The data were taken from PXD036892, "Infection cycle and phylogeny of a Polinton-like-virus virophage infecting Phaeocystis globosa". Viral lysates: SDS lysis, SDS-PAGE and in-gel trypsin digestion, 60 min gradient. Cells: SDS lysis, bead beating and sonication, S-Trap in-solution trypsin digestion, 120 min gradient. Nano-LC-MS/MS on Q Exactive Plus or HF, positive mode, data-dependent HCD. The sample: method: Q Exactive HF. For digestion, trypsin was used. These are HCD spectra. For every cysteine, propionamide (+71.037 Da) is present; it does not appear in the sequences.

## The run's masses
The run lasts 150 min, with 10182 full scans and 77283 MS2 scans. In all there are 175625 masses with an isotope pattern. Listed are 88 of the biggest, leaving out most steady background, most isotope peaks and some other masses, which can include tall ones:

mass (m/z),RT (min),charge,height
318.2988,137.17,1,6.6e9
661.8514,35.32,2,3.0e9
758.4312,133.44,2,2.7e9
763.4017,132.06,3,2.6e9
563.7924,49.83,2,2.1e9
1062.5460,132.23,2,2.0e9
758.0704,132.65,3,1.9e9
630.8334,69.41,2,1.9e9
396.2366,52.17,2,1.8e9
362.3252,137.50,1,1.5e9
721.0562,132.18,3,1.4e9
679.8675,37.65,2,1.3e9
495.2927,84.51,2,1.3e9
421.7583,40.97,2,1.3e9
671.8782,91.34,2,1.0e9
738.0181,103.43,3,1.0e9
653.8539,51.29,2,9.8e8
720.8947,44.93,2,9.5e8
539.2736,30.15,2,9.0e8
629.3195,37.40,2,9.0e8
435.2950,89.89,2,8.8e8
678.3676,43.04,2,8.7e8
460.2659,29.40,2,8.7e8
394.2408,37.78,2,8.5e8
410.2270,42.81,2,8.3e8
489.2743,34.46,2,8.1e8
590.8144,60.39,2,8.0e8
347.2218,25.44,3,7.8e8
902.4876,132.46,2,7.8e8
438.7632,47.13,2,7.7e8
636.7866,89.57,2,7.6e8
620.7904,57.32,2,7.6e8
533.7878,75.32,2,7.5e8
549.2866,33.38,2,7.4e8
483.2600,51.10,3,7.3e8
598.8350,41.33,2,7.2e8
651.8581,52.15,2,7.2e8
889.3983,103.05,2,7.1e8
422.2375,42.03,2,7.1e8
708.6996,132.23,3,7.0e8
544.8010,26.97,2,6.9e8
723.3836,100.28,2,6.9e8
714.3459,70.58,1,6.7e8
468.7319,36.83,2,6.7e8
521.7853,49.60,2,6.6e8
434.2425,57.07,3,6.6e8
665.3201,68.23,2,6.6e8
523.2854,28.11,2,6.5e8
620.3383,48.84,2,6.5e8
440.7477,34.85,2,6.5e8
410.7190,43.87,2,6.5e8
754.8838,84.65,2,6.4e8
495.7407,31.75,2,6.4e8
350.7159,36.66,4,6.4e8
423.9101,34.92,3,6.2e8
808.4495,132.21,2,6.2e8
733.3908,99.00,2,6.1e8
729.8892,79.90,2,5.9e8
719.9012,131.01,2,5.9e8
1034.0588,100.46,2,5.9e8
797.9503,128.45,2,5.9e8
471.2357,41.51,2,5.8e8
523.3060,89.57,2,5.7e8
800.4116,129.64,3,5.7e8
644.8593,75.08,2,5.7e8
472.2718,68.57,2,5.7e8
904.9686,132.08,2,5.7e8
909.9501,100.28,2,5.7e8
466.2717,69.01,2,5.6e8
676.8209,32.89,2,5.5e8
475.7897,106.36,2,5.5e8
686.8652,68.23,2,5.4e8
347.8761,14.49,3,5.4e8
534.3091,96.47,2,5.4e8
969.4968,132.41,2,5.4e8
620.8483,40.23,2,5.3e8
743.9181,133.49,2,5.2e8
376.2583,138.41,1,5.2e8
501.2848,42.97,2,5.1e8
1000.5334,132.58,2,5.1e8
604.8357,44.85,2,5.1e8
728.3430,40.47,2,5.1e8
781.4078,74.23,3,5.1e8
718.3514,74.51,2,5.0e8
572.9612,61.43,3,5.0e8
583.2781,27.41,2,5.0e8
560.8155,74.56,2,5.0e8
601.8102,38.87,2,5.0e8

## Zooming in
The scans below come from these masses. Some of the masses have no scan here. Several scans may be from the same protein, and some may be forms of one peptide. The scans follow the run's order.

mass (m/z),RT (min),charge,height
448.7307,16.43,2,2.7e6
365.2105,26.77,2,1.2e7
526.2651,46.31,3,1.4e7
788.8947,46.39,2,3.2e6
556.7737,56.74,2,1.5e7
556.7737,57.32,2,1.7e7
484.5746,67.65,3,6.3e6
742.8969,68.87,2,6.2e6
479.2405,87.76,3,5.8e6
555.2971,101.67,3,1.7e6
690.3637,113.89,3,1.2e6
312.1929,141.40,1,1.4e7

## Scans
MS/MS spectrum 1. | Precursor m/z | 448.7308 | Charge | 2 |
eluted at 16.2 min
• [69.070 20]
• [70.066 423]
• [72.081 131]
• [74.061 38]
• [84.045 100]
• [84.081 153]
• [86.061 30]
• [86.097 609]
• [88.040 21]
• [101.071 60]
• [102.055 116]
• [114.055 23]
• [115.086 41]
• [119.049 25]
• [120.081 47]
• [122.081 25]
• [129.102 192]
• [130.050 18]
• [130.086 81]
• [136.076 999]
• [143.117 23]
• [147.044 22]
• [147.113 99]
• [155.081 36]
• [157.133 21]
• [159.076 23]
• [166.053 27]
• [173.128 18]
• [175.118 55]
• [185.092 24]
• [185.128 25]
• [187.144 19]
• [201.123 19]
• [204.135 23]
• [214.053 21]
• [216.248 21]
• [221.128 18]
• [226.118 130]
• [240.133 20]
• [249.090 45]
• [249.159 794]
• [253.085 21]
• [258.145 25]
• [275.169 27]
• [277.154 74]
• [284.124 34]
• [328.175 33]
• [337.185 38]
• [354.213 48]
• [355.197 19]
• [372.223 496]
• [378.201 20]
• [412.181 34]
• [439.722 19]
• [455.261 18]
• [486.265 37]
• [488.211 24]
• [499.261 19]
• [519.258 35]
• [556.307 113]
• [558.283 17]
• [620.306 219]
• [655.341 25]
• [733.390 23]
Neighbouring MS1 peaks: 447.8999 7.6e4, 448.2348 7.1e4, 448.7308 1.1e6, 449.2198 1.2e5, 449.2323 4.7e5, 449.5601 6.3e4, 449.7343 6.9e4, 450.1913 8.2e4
Possible identities:
* YITM(+15.99)PQK (prob. 99%)
Labelled peaks: P immonium at 70.07, T immonium at 74.06, Q-NH3 immonium at 84.05, K-NH3 immonium at 84.08, L/I immonium at 86.10, Q immonium at 101.07, y1-H2O at 129.10, y1-NH3 at 130.09, Y immonium at 136.08, y1 at 147.11, int(PQ) at 226.12, int(TM(+15.99)) at 249.09, a2 at 249.16, y2-NH3 at 258.15, y2 at 275.17, b2 at 277.15, y3-H2O at 354.21, y3-NH3 at 355.20, y3 at 372.22, b3 at 378.20, parent-H2O²⁺ at 439.72, y4-CH4SO at 455.26, y4 at 519.26, y5-CH4SO at 556.31, y5 at 620.31, y6 at 733.39

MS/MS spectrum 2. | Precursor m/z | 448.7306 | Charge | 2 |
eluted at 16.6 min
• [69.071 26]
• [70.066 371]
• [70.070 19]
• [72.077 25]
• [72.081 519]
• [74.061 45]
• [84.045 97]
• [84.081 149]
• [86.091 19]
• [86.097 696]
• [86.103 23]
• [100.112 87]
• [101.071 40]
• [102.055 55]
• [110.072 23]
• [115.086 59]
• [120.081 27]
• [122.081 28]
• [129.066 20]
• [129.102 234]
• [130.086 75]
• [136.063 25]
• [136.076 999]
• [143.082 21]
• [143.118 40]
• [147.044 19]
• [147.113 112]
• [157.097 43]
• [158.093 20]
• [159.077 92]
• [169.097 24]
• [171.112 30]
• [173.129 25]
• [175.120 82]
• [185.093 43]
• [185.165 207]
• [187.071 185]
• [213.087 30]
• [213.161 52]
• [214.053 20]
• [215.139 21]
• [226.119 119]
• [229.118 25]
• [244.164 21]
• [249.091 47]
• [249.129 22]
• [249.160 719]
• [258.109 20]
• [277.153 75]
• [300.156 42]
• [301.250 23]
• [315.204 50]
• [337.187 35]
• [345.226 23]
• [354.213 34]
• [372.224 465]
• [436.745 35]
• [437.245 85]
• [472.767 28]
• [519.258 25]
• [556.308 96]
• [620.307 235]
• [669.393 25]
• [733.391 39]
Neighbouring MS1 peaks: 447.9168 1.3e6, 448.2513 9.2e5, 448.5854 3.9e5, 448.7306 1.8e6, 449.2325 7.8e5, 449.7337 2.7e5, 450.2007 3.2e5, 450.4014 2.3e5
The same precursor as scan 1 and at about the same time. The peaks in common include that scan's b2, y1, y3, y4, y5 and y6.
Possible identities:
* YITM(+15.99)PQK (prob. 99%)
Labelled peaks: P immonium at 70.07, T immonium at 74.06, Q-NH3 immonium at 84.05, K-NH3 immonium at 84.08, L/I immonium at 86.10, Q immonium at 101.07, y1-H2O at 129.10, y1-NH3 at 130.09, Y immonium at 136.08, y1 at 147.11, int(IT) at 215.14, int(PQ) at 226.12, int(TM(+15.99)) at 249.09, a2 at 249.16, b2 at 277.15, y3-H2O at 354.21, y3 at 372.22, y4 at 519.26, y5-CH4SO at 556.31, y5 at 620.31, y6-CH4SO at 669.39, y6 at 733.39

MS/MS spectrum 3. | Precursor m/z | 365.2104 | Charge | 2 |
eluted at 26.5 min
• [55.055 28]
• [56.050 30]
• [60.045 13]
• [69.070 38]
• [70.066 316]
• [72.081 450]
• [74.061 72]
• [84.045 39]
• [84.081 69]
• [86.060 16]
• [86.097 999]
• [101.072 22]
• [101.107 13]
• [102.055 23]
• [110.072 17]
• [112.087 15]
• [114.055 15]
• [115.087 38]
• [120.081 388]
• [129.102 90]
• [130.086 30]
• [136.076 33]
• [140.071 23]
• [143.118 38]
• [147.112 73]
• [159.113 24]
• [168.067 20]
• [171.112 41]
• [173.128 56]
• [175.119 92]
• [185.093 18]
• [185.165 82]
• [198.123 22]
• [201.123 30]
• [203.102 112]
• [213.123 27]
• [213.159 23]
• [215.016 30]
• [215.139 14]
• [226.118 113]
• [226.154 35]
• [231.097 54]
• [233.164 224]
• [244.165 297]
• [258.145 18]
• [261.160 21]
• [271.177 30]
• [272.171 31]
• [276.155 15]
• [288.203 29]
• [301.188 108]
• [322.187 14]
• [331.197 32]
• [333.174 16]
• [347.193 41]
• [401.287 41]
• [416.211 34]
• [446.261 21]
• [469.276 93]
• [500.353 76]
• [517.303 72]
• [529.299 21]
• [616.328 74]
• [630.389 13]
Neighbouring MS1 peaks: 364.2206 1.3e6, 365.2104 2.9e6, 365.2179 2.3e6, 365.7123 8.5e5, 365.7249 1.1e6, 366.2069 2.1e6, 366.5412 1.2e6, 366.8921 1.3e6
Possible identities:
* ISIDGPK (prob. 99%)
Labelled peaks: S immonium at 60.05, P immonium at 70.07, K-NH3 immonium at 84.08, L/I immonium at 86.10, K immonium at 101.11, y1-H2O at 129.10, y1-NH3 at 130.09, y1 at 147.11, a2 at 173.13, b2 at 201.12, y2-H2O at 226.15, y2 at 244.17, y3 at 301.19, y4 at 416.21, y5 at 529.30, y6 at 616.33

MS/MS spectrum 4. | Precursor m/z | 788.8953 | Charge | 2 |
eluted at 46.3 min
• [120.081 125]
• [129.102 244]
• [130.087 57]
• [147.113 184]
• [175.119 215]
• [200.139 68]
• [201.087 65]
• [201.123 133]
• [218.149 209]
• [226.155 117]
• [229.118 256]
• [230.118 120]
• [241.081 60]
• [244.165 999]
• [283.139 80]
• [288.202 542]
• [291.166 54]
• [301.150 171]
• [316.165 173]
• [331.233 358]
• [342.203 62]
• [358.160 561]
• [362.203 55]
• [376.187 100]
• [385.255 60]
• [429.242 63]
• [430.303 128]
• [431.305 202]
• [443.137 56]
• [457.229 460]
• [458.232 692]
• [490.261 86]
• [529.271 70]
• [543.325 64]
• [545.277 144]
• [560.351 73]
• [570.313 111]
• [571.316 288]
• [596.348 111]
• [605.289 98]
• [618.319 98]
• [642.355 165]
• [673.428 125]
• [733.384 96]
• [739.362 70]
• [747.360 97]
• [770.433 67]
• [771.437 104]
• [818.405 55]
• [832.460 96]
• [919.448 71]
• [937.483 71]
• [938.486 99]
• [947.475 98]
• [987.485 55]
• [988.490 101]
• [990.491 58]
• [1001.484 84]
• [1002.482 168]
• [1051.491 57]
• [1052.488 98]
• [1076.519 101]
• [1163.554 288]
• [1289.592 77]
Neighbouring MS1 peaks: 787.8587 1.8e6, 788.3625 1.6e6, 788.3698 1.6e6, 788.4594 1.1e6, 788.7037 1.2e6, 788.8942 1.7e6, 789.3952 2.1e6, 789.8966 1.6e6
Possible identities:
* VSNLSEDVKDSDLR (prob. 99%)
Labelled peaks: y1 at 175.12, b3-H2O at 283.14, y2 at 288.20, b3 at 301.15, y4 at 490.26, y5 at 605.29, y6 at 733.38, y13²⁺ at 739.36, y7 at 832.46, y8 at 947.48, y9 at 1076.52, y10 at 1163.55, b12 at 1289.59

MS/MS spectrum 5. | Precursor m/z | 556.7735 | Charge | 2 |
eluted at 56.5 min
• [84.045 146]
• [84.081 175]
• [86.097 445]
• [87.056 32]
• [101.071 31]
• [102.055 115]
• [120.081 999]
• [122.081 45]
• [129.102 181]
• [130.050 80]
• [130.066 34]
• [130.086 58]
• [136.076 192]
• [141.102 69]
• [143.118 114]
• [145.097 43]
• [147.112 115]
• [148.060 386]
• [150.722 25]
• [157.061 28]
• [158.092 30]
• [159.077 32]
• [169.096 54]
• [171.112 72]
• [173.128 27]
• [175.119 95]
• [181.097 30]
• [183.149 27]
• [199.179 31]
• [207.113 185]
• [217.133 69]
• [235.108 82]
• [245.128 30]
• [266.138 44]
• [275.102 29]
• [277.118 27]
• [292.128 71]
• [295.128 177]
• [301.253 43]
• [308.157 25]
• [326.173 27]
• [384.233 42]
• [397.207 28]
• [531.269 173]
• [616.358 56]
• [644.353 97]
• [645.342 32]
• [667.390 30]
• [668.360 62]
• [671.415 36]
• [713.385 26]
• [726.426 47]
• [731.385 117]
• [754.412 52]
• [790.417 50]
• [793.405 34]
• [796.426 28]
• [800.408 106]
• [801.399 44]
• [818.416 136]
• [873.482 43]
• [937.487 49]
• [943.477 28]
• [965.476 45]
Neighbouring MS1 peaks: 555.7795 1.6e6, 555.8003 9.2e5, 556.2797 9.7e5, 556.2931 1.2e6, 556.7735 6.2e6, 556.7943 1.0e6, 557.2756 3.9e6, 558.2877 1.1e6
Possible identities:
* RLNM(+15.99)LSSFE (prob. 99%)
Labelled peaks: E-H2O immonium at 84.05, L/I immonium at 86.10, N immonium at 87.06, E immonium at 102.06, F immonium at 120.08, y1-H2O at 130.05, y1 at 148.06, int(SF-CO) at 207.11, int(SF) at 235.11, b4²⁺ at 266.14, y2-H2O at 277.12, y2 at 295.13, b3 at 384.23, b4 at 531.27, a5 at 616.36, b5 at 644.35, b6-CH4SO at 667.39, b6 at 731.39, a7 at 790.42, b7-H2O at 800.41, b7 at 818.42, a8 at 937.49, b8 at 965.48

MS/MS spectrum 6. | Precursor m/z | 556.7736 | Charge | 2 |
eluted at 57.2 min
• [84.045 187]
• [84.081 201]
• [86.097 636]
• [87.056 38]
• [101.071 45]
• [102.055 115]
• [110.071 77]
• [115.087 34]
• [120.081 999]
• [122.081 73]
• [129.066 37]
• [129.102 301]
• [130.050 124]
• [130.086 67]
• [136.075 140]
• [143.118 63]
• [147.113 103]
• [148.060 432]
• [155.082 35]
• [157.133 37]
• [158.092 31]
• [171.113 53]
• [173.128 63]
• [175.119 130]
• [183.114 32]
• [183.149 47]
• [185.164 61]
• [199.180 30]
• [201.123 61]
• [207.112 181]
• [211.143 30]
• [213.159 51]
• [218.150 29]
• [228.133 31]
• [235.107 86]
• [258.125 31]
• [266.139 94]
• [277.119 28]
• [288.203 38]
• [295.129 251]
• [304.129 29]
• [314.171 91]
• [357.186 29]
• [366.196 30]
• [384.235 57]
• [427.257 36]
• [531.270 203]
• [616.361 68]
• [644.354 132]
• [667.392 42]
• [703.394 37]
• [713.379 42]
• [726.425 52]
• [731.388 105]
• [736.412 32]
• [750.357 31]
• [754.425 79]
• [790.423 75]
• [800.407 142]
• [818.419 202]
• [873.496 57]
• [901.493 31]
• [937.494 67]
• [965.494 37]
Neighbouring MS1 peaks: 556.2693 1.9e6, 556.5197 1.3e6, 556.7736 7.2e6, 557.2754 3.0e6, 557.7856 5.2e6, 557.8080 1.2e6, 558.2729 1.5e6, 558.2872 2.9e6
Same precursor as scan 5. Shared peaks include that scan's b4, b4²⁺, b5, b6, b7, b8, y1 and y2.
Possible identities:
* RLNM(+15.99)LSSFE (prob. 99%)
Labelled peaks: E-H2O immonium at 84.05, L/I immonium at 86.10, N immonium at 87.06, E immonium at 102.06, F immonium at 120.08, y1-H2O at 130.05, y1 at 148.06, int(LS-CO) at 173.13, int(LS-H2O) at 183.11, int(LS) at 201.12, int(SF-CO) at 207.11, int(LN) at 228.13, int(SF) at 235.11, b4²⁺ at 266.14, y2-H2O at 277.12, y2 at 295.13, b5-NH3²⁺ at 314.17, b6²⁺ at 366.20, b3 at 384.24, b4 at 531.27, a5 at 616.36, b5 at 644.35, b6-CH4SO at 667.39, a6 at 703.39, b6-H2O at 713.38, b6 at 731.39, b7-CH4SO at 754.43, a7 at 790.42, b7-H2O at 800.41, b7 at 818.42, b8-CH4SO at 901.49, a8 at 937.49, b8 at 965.49

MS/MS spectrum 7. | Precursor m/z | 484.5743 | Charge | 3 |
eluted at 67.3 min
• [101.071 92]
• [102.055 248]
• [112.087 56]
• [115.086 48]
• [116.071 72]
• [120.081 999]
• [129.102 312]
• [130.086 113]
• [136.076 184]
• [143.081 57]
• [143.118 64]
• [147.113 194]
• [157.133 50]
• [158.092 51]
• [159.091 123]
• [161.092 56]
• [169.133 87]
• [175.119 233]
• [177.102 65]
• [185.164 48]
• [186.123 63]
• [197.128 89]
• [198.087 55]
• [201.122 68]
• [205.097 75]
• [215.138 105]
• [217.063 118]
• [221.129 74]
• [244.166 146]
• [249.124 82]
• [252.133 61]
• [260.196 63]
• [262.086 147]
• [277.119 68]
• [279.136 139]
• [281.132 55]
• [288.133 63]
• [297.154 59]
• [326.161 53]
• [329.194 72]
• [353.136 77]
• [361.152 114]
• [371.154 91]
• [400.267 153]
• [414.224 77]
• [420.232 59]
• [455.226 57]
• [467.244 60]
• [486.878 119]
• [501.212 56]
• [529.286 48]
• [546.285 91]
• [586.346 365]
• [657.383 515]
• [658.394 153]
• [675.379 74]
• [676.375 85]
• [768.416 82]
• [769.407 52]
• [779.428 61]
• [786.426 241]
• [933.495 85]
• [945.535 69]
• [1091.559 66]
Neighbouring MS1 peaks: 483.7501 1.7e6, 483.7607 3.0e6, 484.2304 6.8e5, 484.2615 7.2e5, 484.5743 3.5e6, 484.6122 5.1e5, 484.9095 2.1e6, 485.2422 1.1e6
Possible identities:
* M(+15.99)NVGTFEAWRPK (prob. 99%)
Labelled peaks: E immonium at 102.06, R-NH3 immonium at 112.09, F immonium at 120.08, y1-H2O at 129.10, y1-NH3 at 130.09, y1 at 147.11, W immonium at 159.09, b2-CH4SO at 198.09, int(TF-CO) at 221.13, y2 at 244.17, int(TF) at 249.12, b2 at 262.09, int(FE) at 277.12, b3-CH4SO at 297.15, y5²⁺ at 329.19, b3 at 361.15, y3 at 400.27, int(AWR) at 414.22, b5-CH4SO at 455.23, b5-H2O at 501.21, y9²⁺ at 546.29, y4 at 586.35, y5 at 657.38, y6-H2O at 768.42, y6-NH3 at 769.41, y6 at 786.43, y7 at 933.50, y9 at 1091.56

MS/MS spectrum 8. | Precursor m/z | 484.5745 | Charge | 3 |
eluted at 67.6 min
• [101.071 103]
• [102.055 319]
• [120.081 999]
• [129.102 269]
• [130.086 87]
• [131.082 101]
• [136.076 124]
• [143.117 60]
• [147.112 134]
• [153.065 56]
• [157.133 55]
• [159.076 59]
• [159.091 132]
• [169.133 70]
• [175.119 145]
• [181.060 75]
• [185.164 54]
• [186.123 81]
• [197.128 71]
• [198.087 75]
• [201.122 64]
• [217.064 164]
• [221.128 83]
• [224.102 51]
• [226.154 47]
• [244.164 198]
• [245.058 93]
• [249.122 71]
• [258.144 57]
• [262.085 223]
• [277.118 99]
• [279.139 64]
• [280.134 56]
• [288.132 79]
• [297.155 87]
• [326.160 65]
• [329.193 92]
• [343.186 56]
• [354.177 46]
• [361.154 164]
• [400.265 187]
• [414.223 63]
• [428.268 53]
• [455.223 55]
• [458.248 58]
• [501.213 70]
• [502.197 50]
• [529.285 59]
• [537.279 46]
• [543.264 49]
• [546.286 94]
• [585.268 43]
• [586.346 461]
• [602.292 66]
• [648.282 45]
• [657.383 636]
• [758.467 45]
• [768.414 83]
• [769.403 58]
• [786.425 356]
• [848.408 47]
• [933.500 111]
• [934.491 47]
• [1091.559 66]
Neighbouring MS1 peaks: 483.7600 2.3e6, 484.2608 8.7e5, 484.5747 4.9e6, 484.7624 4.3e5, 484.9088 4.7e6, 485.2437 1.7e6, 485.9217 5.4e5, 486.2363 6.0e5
Same precursor as scan 7 and at about the same time. Recurring here: that scan's y3, y4, y5, y5²⁺, y6, y7, y9 and y9²⁺.
Possible identities:
* M(+15.99)NVGTFEAWRPK (prob. 99%)
Labelled peaks: E immonium at 102.06, F immonium at 120.08, y1-H2O at 129.10, y1-NH3 at 130.09, int(GT-CO) at 131.08, y1 at 147.11, int(GT) at 159.08, W immonium at 159.09, b2-CH4SO at 198.09, int(TF-CO) at 221.13, y2-H2O at 226.15, y2 at 244.16, b2-NH3 at 245.06, int(TF) at 249.12, int(VGT) at 258.14, b2 at 262.09, int(FE) at 277.12, b3-CH4SO at 297.16, y5²⁺ at 329.19, int(WR) at 343.19, b4-CH4SO at 354.18, b3 at 361.15, y3 at 400.27, int(AWR) at 414.22, b5-CH4SO at 455.22, y7-H2O²⁺ at 458.25, b5-H2O at 501.21, b5-NH3 at 502.20, y9-H2O²⁺ at 537.28, int(EAWR) at 543.26, y9²⁺ at 546.29, y4 at 586.35, b6-CH4SO at 602.29, b6-H2O at 648.28, y5 at 657.38, y6-H2O at 768.41, y6-NH3 at 769.40, y6 at 786.43, y7 at 933.50, y9 at 1091.56

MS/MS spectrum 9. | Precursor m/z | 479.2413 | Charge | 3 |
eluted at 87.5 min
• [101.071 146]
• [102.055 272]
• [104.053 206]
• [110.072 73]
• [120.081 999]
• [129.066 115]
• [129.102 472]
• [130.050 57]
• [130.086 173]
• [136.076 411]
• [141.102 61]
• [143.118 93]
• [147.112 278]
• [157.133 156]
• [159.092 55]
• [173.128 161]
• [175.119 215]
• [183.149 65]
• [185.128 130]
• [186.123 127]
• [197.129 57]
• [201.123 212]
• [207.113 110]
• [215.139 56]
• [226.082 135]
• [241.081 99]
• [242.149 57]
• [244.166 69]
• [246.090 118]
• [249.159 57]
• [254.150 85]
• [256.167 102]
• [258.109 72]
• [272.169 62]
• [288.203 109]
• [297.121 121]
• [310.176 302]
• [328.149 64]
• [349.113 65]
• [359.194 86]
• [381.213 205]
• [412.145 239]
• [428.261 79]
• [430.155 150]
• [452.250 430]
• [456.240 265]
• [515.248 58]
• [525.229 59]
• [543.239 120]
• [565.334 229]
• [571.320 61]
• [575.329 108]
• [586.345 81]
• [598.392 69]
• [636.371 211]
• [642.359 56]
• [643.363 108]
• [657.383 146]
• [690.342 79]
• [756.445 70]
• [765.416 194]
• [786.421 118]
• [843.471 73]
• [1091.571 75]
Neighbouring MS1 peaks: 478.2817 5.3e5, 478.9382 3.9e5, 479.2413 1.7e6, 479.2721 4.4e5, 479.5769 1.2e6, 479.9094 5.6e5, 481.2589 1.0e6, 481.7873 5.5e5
Compared with scan 7, this peptide measures about 16.00 Da lighter. Recurring here: that scan's y1, y2, y4, y5, y6 and y9. Moved by the same mass: scan 7's b2 to 246.09.
Possible identities:
* MNVGTFEAWRPK (prob. 98%)
Labelled peaks: E immonium at 102.06, M immonium at 104.05, F immonium at 120.08, y1-H2O at 129.10, y1-NH3 at 130.09, y1 at 147.11, W immonium at 159.09, y2 at 244.17, b2 at 246.09, y4 at 586.35, y5 at 657.38, y6 at 786.42, y9 at 1091.57

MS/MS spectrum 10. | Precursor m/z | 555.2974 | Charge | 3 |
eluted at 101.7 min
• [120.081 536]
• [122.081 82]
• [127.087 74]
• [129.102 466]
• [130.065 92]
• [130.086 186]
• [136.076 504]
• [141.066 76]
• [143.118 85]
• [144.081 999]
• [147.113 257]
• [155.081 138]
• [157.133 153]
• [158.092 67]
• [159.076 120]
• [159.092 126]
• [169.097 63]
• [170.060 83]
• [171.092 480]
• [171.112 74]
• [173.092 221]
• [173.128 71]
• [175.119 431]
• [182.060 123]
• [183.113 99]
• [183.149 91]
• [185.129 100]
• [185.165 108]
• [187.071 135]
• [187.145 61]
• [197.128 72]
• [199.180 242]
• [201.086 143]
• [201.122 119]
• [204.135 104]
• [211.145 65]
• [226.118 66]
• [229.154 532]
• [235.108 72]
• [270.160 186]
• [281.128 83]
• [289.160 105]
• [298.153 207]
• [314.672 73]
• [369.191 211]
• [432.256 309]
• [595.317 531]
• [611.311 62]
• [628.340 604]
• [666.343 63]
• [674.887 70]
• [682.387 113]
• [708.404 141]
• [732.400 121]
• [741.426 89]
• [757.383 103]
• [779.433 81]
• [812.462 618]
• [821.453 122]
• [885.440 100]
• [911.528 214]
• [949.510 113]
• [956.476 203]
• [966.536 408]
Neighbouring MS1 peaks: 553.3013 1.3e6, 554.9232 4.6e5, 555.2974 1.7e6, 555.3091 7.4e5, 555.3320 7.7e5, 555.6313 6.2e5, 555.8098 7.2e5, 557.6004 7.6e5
Possible identities:
* AEDTRLAQALYGLSR (prob. 99%)
Labelled peaks: Y immonium at 136.08, y1-NH3 at 158.09, a2 at 173.09, y1 at 175.12, b2 at 201.09, y5-H2O²⁺ at 289.16, y4 at 432.26, y5 at 595.32, y12²⁺ at 674.89, y6 at 708.40, y13²⁺ at 732.40, b7 at 757.38, y7 at 779.43, b8 at 885.44, b9 at 956.48

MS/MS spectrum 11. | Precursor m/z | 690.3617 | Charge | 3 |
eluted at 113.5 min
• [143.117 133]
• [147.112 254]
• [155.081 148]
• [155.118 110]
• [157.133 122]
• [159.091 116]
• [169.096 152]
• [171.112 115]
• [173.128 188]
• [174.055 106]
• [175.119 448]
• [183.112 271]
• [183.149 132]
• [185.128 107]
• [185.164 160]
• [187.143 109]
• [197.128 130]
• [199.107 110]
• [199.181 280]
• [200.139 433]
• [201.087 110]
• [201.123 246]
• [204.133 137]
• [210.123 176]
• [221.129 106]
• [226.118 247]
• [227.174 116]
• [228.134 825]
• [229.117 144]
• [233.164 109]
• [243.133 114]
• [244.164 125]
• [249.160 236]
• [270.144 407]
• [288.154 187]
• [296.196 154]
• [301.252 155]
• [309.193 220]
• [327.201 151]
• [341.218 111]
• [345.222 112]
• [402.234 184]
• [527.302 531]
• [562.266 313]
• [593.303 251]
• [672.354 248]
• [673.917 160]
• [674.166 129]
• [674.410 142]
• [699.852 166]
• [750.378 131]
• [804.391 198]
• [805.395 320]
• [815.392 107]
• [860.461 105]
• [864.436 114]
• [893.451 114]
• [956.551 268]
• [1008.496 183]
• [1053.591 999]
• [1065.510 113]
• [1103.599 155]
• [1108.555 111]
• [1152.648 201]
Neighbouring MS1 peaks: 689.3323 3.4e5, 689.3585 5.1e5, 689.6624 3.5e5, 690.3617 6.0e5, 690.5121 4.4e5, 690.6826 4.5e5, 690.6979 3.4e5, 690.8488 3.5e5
Possible identities: unknown

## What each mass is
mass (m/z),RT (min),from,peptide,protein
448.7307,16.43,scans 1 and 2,YITM(+15.99)PQK,rpl6
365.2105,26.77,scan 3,ISIDGPK,rpl6
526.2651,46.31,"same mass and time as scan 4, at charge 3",VSNLSEDVKDSDLR,RRM domain-containing protein (A0A7S0E5N5)
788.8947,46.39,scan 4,VSNLSEDVKDSDLR,RRM domain-containing protein (A0A7S0E5N5)
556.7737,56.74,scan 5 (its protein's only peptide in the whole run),RLNM(+15.99)LSSFE,Endoplasmic reticulum resident protein 29 C-terminal domain-containing protein (A0A7S0EDE0) (rests on one peptide)
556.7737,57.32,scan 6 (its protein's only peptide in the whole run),RLNM(+15.99)LSSFE,Endoplasmic reticulum resident protein 29 C-terminal domain-containing protein (A0A7S0EDE0) (rests on one peptide)
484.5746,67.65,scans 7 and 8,M(+15.99)NVGTFEAWRPK,RRM domain-containing protein (A0A7S0E5N5)
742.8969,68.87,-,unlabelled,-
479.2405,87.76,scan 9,MNVGTFEAWRPK,RRM domain-containing protein (A0A7S0E5N5)
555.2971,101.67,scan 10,AEDTRLAQALYGLSR,rpl6
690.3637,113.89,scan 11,unlabelled,-
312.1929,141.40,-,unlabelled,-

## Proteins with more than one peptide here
- Scans 1, 2, 3 and 10: 3 peptides of Large ribosomal subunit protein uL6c (rpl6, R9ZVK2, Phaeocystis globosa). These scans cover residues 8-14, 24-30 and 57-71 of its 180 residues.
- Scans 4, 7, 8 and 9: 2 peptides of RRM domain-containing protein (PANT1444_LOCUS3786, A0A7S0E5N5, Phaeocystis antarctica). These scans cover residues 150-161 and 244-257 of its 373 residues.